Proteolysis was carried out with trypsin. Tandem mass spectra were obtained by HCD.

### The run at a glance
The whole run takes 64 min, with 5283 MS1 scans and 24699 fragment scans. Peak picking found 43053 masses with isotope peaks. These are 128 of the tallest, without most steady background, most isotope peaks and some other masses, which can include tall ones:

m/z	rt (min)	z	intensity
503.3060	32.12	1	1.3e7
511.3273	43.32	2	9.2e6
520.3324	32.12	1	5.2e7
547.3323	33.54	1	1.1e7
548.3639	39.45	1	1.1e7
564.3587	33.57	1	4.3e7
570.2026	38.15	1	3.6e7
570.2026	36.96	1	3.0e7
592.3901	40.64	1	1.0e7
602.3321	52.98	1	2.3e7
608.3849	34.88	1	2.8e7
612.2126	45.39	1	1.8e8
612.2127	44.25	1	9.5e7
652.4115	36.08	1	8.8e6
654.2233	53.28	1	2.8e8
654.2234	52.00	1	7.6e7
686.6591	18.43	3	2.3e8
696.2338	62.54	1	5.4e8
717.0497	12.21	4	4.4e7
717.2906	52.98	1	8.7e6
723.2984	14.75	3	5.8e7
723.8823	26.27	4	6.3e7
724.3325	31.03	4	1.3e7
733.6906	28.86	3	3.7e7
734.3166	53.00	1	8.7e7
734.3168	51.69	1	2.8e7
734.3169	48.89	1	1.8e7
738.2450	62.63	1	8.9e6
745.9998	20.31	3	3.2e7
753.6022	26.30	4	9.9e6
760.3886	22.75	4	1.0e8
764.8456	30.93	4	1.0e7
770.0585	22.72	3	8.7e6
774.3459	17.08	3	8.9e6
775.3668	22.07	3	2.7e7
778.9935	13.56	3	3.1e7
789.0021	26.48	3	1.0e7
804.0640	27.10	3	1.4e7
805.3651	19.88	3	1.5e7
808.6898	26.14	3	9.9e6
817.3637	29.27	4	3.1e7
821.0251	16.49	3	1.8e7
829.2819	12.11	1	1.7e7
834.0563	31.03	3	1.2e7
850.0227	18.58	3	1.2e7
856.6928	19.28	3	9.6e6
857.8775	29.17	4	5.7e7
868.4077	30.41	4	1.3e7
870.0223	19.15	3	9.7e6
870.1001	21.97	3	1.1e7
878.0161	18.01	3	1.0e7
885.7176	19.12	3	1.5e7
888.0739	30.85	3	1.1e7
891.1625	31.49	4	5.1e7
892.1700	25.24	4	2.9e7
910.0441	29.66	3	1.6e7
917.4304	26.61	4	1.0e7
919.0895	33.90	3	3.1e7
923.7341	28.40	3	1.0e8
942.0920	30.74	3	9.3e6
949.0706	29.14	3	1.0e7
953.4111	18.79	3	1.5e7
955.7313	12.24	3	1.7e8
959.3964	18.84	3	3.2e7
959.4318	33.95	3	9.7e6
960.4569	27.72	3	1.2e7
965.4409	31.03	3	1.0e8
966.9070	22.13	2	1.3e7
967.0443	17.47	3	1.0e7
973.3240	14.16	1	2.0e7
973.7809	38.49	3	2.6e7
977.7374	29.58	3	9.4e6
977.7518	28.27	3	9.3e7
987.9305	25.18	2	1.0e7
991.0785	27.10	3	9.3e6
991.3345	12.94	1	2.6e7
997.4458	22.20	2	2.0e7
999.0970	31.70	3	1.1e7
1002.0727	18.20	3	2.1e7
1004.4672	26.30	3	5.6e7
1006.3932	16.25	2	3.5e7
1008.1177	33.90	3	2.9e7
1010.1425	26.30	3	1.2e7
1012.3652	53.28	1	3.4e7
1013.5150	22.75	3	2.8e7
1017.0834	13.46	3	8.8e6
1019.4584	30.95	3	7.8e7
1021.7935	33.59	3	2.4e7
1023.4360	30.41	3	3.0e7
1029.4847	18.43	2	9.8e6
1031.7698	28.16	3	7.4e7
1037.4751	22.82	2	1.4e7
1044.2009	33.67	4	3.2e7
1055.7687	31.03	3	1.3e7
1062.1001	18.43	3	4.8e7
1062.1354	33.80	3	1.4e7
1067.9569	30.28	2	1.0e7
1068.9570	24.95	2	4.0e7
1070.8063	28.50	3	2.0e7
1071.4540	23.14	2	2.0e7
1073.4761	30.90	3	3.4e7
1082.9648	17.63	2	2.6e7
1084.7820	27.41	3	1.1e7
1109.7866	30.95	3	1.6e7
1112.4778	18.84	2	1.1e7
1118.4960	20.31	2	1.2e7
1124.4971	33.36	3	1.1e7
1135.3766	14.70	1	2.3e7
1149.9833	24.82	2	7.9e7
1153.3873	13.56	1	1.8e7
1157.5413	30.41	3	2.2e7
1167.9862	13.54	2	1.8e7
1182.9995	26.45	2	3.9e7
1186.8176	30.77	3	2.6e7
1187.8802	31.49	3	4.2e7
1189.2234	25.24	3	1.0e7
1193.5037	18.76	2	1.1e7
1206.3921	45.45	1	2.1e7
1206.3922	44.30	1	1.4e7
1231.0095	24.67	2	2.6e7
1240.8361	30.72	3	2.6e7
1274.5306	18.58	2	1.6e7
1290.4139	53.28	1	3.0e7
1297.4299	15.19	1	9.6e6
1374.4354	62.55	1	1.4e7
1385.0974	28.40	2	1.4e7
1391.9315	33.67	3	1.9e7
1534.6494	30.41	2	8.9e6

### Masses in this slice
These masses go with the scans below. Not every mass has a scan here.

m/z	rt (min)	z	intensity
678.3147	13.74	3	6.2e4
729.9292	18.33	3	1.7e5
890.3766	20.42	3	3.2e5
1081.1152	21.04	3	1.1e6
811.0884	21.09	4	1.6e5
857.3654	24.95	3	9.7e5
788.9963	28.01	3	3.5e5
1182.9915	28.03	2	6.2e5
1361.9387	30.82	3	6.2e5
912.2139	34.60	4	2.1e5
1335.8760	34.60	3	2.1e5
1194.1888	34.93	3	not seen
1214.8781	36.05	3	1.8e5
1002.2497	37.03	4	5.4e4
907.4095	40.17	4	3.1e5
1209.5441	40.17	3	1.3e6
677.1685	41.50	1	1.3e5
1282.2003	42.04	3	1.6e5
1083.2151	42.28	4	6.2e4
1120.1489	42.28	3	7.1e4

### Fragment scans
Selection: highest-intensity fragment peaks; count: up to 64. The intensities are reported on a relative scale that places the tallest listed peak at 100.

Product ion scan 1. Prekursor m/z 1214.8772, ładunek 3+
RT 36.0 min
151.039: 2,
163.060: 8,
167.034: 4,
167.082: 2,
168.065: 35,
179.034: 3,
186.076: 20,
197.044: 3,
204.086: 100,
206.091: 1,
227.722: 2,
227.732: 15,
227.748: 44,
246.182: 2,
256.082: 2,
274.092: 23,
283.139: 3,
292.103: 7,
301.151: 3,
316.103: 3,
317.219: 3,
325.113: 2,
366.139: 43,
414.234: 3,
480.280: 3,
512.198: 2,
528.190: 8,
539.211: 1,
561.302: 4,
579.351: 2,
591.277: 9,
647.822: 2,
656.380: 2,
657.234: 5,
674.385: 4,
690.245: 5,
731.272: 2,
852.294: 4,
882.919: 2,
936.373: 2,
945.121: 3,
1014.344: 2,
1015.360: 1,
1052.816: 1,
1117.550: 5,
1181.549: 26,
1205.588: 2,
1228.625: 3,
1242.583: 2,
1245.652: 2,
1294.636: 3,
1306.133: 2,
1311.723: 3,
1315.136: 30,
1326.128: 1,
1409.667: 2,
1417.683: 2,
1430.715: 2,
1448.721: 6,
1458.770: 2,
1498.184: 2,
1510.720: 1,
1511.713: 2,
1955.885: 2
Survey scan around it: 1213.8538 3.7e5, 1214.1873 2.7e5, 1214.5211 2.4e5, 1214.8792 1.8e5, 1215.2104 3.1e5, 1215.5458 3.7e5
Top hit: ATQLFINQTDIPNM(ox)EDVYAVK plus an N-glycan near 1216 Da; its composition is open, probability 90%
Peak assignments: 168.065: HexNAc-2H2O; 186.076: HexNAc-H2O; 204.086: HexNAc; 246.182: y2; 283.139: b3-H2O; 301.151: b3; 317.219: y3; 366.139: HexHexNAc; 414.234: b4; 480.280: y4; 528.190: Hex2HexNAc; 561.302: b5; 579.351: y5; 591.277: y10++; 647.822: y11++; 656.380: b6-H2O; 674.385: b6; 1052.816: Y4+++; 1117.550: y10-CH4SO; 1181.549: y10; 1228.625: b11-NH3; 1245.652: b11; 1294.636: y11; 1315.136: Y1++; 1409.667: y12; 1510.720: y13; 1511.713: y13 isotope

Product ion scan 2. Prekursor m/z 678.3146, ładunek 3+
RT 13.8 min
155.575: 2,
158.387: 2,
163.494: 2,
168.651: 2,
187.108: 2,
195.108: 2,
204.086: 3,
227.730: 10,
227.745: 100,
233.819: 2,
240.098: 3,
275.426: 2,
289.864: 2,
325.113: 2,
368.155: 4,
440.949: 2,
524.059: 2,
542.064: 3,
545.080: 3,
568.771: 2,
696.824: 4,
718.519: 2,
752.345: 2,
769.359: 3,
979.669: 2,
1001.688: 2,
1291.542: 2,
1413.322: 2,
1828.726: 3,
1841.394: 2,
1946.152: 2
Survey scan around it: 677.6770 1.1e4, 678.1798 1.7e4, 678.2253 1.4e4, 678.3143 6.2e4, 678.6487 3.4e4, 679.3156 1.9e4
Top hit: (pyro)-QQQQQQQQQQHQQSNR, probability 90%
Peak assignments: 240.098: b2; 368.155: b3; 568.771: y9-NH3++; 696.824: y11-NH3++; 752.345: b6; 769.359: y6

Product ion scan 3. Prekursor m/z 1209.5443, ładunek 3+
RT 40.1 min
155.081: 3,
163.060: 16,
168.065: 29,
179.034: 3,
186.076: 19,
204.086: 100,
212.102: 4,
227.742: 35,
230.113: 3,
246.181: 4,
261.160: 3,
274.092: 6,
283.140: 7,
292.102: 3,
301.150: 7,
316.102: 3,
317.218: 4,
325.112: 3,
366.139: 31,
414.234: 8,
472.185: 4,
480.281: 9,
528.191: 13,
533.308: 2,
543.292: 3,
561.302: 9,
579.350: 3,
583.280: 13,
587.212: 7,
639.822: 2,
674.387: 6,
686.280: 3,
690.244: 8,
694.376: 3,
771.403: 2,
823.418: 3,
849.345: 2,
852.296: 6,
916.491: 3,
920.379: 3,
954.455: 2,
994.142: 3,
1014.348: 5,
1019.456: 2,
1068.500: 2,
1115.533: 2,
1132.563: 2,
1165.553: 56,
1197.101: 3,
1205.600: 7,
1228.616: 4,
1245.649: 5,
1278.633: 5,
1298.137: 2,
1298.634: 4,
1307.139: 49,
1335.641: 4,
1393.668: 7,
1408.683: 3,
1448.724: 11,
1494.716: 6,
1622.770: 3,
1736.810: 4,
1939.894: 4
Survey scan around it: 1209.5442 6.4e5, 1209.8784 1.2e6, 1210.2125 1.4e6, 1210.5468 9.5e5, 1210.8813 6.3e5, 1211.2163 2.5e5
Top hit: ATQLFINQTDIPNMEDVYAVK, glycosylated (about 1216 Da of glycan, composition uncertain), probability 90%
Peak assignments: 155.081: b2-H2O; 168.065: HexNAc-2H2O; 186.076: HexNAc-H2O; 204.086: HexNAc; 212.102: internal-PN; 230.113: internal-TQ; 246.181: y2; 261.160: internal-LF; 283.140: b3-H2O; 301.150: b3; 317.218: y3; 366.139: HexHexNAc; 414.234: b4; 472.185: internal-PNME; 480.281: y4; 528.191: Hex2HexNAc; 533.308: a5; 543.292: b5-H2O; 561.302: b5; 579.350: y5; 583.280: y10++; 587.212: internal-PNMED; 639.822: y11++; 674.387: b6; 686.280: internal-PNMEDV; 694.376: y6; 771.403: b7-NH3; 823.418: y7; 916.491: b8; 954.455: y8; 1068.500: y9; 1115.533: b10-NH3; 1132.563: b10; 1165.553: y10; 1205.600: Y0++; 1228.616: b11-NH3; 1245.649: b11; 1278.633: y11; 1307.139: Y1++; 1393.668: y12; 1408.683: Y2++; 1494.716: y13; 1622.770: y14; 1736.810: y15

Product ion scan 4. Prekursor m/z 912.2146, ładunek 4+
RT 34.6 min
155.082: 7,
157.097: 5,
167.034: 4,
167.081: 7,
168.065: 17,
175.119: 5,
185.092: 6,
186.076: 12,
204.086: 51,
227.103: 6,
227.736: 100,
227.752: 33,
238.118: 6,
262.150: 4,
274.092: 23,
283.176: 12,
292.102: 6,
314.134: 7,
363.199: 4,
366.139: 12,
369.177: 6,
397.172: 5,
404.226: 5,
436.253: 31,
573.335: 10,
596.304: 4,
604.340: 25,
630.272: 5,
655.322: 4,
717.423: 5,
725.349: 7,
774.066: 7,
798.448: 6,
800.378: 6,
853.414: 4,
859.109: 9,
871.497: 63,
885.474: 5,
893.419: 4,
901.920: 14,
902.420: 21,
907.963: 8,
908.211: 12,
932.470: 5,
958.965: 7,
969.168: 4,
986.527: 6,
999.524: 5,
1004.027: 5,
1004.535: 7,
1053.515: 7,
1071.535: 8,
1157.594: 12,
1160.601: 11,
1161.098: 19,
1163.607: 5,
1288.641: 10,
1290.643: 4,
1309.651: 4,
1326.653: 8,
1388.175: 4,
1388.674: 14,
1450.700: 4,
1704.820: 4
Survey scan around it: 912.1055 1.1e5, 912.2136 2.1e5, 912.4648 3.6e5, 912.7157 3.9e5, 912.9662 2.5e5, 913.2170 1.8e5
Top hit: EEGVSQLGLGTPSAPESPGKPVSGVQGNDPGISLTQR, probability 90%
Peak assignments: 175.119: y1; 283.176: internal-PGK; 314.134: internal-PES; 397.172: b4-H2O; 404.226: y3; 436.253: y8++; 596.304: internal-PESPGK; 604.340: y5; 630.272: b6; 717.423: y6; 725.349: b7-H2O; 774.066: y23+++; 800.378: b8; 859.109: y26+++; 871.497: y8; 907.963: precursor-NH3++++; 908.211: precursor-NH3++++ isotope; 986.527: y9; 1004.027: y20++; 1004.535: y20++ isotope; 1053.515: b11-H2O; 1071.535: b11; 1157.594: y11; 1160.601: y23++; 1161.098: y23++ isotope; 1326.653: b14; 1388.175: b29++
Likely co-fragmented peptide: QTSSSVDIIPGSC(cam)ISSNNSPQPLTSR (3+, m/z 911.44): 262.150: y2; 363.199: y3; 573.335: y5; 798.448: y7; 885.474: y8; 999.524: y9

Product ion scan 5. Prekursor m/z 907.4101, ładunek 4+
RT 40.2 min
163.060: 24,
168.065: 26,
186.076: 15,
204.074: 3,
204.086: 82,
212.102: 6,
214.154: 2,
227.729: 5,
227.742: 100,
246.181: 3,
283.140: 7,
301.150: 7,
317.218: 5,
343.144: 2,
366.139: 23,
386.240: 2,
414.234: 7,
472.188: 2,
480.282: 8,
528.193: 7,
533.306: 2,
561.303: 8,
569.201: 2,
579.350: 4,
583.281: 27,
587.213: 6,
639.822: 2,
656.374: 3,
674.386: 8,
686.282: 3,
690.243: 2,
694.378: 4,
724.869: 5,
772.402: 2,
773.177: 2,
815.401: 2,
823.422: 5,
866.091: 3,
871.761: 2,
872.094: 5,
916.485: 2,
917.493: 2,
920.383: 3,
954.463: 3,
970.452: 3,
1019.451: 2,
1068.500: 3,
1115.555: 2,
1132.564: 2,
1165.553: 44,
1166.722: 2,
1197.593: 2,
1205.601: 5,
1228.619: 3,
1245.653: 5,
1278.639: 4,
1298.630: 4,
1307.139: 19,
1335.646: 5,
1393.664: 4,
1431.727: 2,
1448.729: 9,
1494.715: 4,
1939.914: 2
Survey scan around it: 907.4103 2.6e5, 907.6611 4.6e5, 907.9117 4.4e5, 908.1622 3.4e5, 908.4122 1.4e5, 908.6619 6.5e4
Top hit: ATQLFIN(HexNAc2Hex5)QTDIPNMEDVYAVK, probability 90%
Peak assignments: 168.065: HexNAc-2H2O; 186.076: HexNAc-H2O; 204.086: HexNAc; 212.102: internal-PN; 246.181: y2; 283.140: b3-H2O; 301.150: b3; 317.218: y3; 343.144: internal-PNM; 366.139: HexHexNAc; 386.240: a4; 414.234: b4; 472.188: internal-PNME; 480.282: y4; 528.193: Hex2HexNAc; 533.306: a5; 561.303: b5; 579.350: y5; 583.281: y10++; 587.213: internal-PNMED; 639.822: y11++; 656.374: b6-H2O; 674.386: b6; 686.282: internal-PNMEDV; 694.378: y6; 823.422: y7; 871.761: Y1+++; 872.094: Y1+++ isotope; 916.485: b8; 954.463: y8; 1068.500: y9; 1132.564: b10; 1165.553: y10; 1205.601: Y0++; 1228.619: b11-NH3; 1245.653: b11; 1278.639: y11; 1307.139: Y1++; 1393.664: y12; 1494.715: y13

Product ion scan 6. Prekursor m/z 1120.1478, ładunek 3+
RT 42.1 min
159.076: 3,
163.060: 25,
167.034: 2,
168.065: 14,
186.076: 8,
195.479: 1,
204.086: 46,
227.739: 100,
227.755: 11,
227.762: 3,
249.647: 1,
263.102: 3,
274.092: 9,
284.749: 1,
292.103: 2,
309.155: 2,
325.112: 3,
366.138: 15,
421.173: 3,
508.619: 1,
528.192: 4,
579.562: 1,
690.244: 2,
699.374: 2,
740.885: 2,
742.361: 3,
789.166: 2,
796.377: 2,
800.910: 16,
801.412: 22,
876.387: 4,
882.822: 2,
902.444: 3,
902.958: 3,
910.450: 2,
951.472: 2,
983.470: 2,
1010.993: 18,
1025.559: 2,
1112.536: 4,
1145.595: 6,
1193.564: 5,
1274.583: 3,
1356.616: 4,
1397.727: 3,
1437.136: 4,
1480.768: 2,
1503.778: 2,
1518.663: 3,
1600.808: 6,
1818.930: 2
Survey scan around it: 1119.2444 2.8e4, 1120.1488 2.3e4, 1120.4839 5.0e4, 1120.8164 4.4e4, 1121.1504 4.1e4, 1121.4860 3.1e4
Top hit: SAFDPPNFPIC(cam)LLGNR plus an N-glycan near 1541 Da; its composition is open, probability 90%
Peak assignments: 159.076: b2; 168.065: HexNAc-2H2O; 186.076: HexNAc-H2O; 204.086: HexNAc; 309.155: internal-PPN; 366.138: HexHexNAc; 421.173: b4; 528.192: Hex2HexNAc; 699.374: y12++; 876.387: b8; 1010.993: Y1++; 1112.536: Y2++; 1193.564: Y3++; 1274.583: Y4++; 1397.727: y12

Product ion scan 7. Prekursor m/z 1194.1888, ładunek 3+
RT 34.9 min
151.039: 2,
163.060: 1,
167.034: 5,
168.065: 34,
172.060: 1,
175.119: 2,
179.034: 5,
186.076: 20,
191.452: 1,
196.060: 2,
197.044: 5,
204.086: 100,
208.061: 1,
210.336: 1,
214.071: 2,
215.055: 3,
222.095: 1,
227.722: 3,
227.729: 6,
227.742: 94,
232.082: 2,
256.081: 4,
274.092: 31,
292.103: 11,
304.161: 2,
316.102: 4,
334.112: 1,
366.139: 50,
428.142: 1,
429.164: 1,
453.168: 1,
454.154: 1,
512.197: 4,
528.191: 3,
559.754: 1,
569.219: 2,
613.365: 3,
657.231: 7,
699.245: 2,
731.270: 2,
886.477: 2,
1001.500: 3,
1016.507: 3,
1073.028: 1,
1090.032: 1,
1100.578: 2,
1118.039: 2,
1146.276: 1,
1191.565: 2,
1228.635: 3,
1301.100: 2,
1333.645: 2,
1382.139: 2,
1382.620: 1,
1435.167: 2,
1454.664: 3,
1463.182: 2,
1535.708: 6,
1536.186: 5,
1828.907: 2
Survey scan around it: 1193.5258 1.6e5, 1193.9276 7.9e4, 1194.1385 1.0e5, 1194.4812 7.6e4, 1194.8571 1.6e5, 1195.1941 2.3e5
Top hit: SGGNATLQVDSWPVIER, glycosylated (about 1752 Da of glycan, composition uncertain), probability 90%
Peak assignments: 168.065: HexNAc-2H2O; 175.119: y1; 186.076: HexNAc-H2O; 204.086: HexNAc; 274.092: NeuAc-H2O; 292.103: NeuAc; 304.161: y2; 366.139: HexHexNAc; 528.191: Hex2HexNAc; 613.365: y5; 657.231: HexHexNAcNeuAc; 886.477: y7; 1001.500: y8; 1016.507: Y1++; 1100.578: y9; 1118.039: Y2++; 1228.635: y10; 1828.907: Y0

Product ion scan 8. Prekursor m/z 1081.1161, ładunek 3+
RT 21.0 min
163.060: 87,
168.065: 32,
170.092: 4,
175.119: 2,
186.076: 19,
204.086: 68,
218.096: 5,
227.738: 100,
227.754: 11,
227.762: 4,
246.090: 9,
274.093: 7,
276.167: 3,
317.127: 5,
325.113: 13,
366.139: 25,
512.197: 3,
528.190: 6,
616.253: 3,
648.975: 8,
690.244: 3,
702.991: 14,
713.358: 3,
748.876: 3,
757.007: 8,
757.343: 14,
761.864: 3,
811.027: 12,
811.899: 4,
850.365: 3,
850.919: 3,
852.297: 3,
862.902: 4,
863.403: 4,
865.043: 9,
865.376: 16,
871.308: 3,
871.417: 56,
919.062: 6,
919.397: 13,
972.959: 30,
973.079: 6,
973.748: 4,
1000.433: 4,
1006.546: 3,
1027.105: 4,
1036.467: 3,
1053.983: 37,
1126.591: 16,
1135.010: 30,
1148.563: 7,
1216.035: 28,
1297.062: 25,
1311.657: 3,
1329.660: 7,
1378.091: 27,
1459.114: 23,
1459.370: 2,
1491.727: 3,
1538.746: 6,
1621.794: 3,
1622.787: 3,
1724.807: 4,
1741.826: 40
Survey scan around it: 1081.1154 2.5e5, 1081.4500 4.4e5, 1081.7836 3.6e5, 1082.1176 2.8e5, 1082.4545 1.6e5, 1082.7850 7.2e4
Top hit: NMANGQPHSVNITR, glycosylated (about 1703 Da of glycan, composition uncertain), probability 90%
Peak assignments: 168.065: HexNAc-2H2O; 175.119: y1; 186.076: HexNAc-H2O; 204.086: HexNAc; 218.096: a2; 246.090: b2; 276.167: y2; 317.127: b3; 366.139: HexHexNAc; 528.190: Hex2HexNAc; 616.253: b6; 648.975: Y2+++; 702.991: Y3+++; 757.007: Y4+++; 757.343: Y4+++ isotope; 811.027: Y5+++; 850.365: b8; 871.417: Y1++; 919.397: b9-H2O; 972.959: Y2++; 1036.467: b10; 1053.983: Y3++; 1135.010: Y4++; 1216.035: Y5++; 1538.746: Y0; 1741.826: Y1

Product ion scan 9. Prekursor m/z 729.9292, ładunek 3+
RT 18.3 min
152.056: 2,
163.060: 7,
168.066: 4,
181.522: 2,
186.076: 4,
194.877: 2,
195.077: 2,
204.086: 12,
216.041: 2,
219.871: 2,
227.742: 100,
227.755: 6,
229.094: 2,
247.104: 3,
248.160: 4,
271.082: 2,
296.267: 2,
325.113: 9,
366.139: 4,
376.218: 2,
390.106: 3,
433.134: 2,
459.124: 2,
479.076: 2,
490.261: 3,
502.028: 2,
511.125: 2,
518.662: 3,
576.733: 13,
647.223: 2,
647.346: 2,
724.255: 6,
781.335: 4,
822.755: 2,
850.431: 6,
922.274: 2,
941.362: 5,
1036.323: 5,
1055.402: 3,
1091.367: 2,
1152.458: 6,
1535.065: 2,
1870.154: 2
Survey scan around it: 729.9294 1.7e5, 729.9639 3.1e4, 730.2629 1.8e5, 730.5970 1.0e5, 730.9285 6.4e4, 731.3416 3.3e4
Top hit: DGGC(cam)C(cam)GGSGNNPNC(cam)C(cam)MNQTK, probability 90%
Peak assignments: 248.160: y2; 376.218: y3; 390.106: b4; 490.261: y4; 576.733: y9++; 724.255: precursor-NH3+++; 781.335: y6; 922.274: b10; 941.362: y7; 1036.323: b11; 1055.402: y8; 1152.458: y9

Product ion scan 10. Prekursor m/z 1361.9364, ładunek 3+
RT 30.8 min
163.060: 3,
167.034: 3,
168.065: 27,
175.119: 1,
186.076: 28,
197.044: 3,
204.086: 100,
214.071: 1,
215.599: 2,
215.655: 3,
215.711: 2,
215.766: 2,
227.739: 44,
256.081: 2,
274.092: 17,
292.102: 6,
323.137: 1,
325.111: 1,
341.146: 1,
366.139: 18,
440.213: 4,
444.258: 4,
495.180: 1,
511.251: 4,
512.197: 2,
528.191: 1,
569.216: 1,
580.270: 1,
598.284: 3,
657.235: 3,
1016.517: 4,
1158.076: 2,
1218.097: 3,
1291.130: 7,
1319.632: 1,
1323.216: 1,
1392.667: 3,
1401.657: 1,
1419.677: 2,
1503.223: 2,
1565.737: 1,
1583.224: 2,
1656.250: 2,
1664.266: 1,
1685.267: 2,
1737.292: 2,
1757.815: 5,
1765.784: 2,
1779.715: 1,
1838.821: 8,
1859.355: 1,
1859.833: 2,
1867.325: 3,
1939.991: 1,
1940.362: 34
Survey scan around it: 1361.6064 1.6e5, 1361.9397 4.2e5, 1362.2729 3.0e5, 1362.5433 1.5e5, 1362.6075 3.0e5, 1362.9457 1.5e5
Top hit: no peptide assigned

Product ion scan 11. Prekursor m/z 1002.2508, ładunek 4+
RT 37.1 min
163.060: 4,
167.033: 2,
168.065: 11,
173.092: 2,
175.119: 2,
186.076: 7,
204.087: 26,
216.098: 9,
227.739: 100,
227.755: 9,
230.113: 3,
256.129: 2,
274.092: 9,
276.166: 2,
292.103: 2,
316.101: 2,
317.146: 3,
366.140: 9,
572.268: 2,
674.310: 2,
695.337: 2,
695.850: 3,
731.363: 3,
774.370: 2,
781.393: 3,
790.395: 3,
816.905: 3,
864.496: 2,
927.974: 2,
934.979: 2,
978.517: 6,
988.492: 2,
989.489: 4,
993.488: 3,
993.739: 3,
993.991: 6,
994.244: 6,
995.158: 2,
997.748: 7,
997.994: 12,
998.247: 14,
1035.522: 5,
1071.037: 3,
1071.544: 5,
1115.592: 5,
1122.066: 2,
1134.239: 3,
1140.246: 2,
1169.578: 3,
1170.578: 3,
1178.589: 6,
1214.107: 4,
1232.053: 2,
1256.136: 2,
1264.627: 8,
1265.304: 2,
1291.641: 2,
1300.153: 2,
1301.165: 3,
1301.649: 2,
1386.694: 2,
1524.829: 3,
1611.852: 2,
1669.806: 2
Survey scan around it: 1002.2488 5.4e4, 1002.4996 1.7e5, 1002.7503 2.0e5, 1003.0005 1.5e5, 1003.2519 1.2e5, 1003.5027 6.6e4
Top hit: TNTSSVTTTITQATATANTANTENSPQALHNSQFLLTR, probability 90%
Peak assignments: 175.119: y1; 216.098: b2; 276.166: y2; 317.146: b3; 572.268: b6-H2O; 674.310: b7-NH3; 774.370: b8-H2O; 864.496: y7; 927.974: y16++; 988.492: b10-H2O; 989.489: b10-NH3; 997.748: precursor-H2O++++; 997.994: precursor-NH3++++; 998.247: precursor-NH3++++ isotope; 1035.522: y18++; 1071.037: y19++; 1071.544: y19++ isotope; 1115.592: y9; 1169.578: y21-H2O++; 1178.589: y21++; 1214.107: y22++; 1264.627: y23++; 1291.641: y24-NH3++; 1300.153: y24++; 1524.829: y13; 1611.852: y14

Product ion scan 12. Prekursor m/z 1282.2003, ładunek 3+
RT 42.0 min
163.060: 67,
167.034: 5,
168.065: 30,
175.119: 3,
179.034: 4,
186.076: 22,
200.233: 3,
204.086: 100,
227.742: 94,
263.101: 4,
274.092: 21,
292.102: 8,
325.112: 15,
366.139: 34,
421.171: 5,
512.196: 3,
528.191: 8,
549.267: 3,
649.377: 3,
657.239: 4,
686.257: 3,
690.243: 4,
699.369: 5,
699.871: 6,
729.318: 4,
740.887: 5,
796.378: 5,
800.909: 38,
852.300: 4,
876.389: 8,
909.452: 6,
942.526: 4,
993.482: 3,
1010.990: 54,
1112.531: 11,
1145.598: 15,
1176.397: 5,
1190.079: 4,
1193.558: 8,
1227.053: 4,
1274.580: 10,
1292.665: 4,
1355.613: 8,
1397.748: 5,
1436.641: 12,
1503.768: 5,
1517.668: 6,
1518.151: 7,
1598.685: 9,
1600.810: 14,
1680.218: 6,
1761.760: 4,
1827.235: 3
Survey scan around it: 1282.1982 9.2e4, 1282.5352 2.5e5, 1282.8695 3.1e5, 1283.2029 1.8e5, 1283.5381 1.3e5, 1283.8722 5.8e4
Top hit: SAFDPPNFPIC(cam)LLGNR with an N-glycan of about 2027 Da, composition not settled, probability 90%
Peak assignments: 168.065: HexNAc-2H2O; 175.119: y1; 186.076: HexNAc-H2O; 204.086: HexNAc; 263.101: internal-FD; 366.139: HexHexNAc; 421.171: b4; 528.191: Hex2HexNAc; 699.369: y12++; 699.871: y12++ isotope; 729.318: b7; 876.389: b8; 909.452: Y0++; 942.526: y8; 1010.990: Y1++; 1112.531: Y2++; 1193.558: Y3++; 1274.580: Y4++; 1355.613: Y5++; 1397.748: y12

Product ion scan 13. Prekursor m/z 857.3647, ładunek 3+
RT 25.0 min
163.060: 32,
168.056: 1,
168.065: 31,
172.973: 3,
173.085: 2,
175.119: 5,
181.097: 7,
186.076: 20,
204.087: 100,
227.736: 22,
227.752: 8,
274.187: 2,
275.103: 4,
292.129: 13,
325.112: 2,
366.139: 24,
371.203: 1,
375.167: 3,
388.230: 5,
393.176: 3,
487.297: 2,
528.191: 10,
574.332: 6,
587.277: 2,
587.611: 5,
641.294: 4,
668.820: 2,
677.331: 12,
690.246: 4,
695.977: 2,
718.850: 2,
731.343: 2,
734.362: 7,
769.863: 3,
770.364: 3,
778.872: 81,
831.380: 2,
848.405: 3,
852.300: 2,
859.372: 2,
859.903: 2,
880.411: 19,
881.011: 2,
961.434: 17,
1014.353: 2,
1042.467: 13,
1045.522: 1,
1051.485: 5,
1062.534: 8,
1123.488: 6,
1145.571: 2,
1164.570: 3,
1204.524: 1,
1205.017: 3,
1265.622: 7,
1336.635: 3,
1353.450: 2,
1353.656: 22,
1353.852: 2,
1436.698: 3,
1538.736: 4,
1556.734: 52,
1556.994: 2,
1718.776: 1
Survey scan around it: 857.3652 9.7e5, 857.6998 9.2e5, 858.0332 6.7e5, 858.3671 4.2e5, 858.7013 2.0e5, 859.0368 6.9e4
Top hit: YQTLN(HexNAc2Hex5)C(cam)SVNVR, probability 90%
Peak assignments: 168.065: HexNAc-2H2O; 175.119: y1; 186.076: HexNAc-H2O; 204.087: HexNAc; 274.187: y2; 275.103: b2-NH3; 292.129: b2; 366.139: HexHexNAc; 371.203: y3-NH3; 375.167: b3-H2O; 388.230: y3; 393.176: b3; 487.297: y4; 528.191: Hex2HexNAc; 574.332: y5; 641.294: Y3+++; 677.331: Y0++; 734.362: y6; 778.872: Y1++; 831.380: y7-NH3; 848.405: y7; 880.411: Y2++; 961.434: Y3++; 1042.467: Y4++; 1062.534: y9; 1123.488: Y5++; 1353.656: Y0; 1556.734: Y1

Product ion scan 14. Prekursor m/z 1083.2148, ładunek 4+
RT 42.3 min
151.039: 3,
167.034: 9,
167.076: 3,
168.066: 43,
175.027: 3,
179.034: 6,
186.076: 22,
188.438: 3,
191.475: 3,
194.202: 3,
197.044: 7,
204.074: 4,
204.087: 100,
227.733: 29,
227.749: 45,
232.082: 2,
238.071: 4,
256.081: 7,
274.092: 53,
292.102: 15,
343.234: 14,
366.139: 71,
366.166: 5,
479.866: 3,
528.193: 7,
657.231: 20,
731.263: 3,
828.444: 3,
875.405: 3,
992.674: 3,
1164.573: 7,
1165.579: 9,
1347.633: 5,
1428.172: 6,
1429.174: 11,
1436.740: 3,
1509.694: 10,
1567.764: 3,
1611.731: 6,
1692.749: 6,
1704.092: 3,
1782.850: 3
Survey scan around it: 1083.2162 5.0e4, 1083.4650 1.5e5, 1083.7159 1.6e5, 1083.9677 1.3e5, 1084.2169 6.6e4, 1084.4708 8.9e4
Top hit: LTN(HexNAc4Hex5NeuAc2)QTMGFSFAVEQDIPVK, probability 90%
Peak assignments: 168.066: HexNAc-2H2O; 186.076: HexNAc-H2O; 204.087: HexNAc; 274.092: NeuAc-H2O; 292.102: NeuAc; 343.234: y3; 366.139: HexHexNAc; 528.193: Hex2HexNAc; 657.231: HexHexNAcNeuAc; 828.444: y7; 875.405: b8-H2O; 1164.573: Y1++; 1428.172: Y4++; 1436.740: y13; 1567.764: y14; 1782.850: b16

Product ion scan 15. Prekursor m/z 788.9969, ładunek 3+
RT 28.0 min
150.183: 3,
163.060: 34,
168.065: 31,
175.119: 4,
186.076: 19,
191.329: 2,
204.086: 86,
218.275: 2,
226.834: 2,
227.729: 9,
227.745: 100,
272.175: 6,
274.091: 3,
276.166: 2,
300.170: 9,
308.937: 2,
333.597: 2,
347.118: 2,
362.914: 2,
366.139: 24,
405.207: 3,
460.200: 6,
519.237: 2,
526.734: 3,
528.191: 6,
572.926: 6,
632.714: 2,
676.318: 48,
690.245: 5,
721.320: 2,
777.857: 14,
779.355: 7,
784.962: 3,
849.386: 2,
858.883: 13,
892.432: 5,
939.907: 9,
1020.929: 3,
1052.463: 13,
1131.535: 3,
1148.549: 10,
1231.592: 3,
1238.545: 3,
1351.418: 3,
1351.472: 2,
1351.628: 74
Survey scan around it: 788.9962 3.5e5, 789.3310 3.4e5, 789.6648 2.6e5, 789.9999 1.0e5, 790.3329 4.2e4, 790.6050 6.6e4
Top hit: IWC(cam)LGN(HexNAc2Hex5)ETR, probability 90%
Peak assignments: 168.065: HexNAc-2H2O; 175.119: y1; 186.076: HexNAc-H2O; 204.086: HexNAc; 272.175: a2; 276.166: y2; 300.170: b2; 347.118: internal-WC(cam); 366.139: HexHexNAc; 405.207: y3; 460.200: b3; 528.191: Hex2HexNAc; 572.926: Y3+++; 676.318: Y1++; 777.857: Y2++; 849.386: y7; 858.883: Y3++; 939.907: Y4++; 1020.929: Y5++; 1148.549: Y0; 1351.628: Y1

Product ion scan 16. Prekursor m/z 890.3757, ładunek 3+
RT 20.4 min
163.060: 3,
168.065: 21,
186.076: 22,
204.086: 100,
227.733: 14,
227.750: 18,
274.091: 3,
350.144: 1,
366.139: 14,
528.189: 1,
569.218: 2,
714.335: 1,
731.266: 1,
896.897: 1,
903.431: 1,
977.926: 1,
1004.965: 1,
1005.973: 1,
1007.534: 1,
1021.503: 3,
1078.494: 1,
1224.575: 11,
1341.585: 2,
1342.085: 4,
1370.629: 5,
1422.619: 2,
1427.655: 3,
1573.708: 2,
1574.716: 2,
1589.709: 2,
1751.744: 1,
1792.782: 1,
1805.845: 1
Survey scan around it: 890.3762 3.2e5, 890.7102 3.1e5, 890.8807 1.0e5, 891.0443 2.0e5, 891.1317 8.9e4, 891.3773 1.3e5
Top hit: no confident match

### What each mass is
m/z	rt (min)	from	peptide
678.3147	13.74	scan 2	(pyro)-QQQQQQQQQQHQQSNR
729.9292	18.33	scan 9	DGGC(cam)C(cam)GGSGNNPNC(cam)C(cam)MNQTK
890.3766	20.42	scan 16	unassigned
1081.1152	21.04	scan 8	NMANGQPHSVNITR plus an N-glycan near 1703 Da; its composition is open
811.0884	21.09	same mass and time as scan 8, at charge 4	NMANGQPHSVNITR carrying about 1703 Da of N-glycan of unsettled composition
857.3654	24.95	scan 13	YQTLN(HexNAc2Hex5)C(cam)SVNVR
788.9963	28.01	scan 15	IWC(cam)LGN(HexNAc2Hex5)ETR
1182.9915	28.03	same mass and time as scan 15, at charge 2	IWC(cam)LGN(HexNAc2Hex5)ETR
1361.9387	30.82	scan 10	unassigned
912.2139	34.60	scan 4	EEGVSQLGLGTPSAPESPGKPVSGVQGNDPGISLTQR
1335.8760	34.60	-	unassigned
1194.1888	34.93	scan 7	SGGNATLQVDSWPVIER with an N-glycan of about 1752 Da, composition not settled
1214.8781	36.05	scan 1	ATQLFINQTDIPNM(ox)EDVYAVK carrying about 1216 Da of N-glycan of unsettled composition
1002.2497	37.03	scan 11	TNTSSVTTTITQATATANTANTENSPQALHNSQFLLTR
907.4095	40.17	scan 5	ATQLFIN(HexNAc2Hex5)QTDIPNMEDVYAVK
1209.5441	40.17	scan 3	ATQLFINQTDIPNMEDVYAVK plus an N-glycan near 1216 Da; its composition is open
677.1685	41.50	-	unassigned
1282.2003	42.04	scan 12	SAFDPPNFPIC(cam)LLGNR plus an N-glycan near 2027 Da; its composition is open
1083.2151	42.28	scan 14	LTN(HexNAc4Hex5NeuAc2)QTMGFSFAVEQDIPVK
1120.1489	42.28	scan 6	SAFDPPNFPIC(cam)LLGNR carrying about 1541 Da of N-glycan of unsettled composition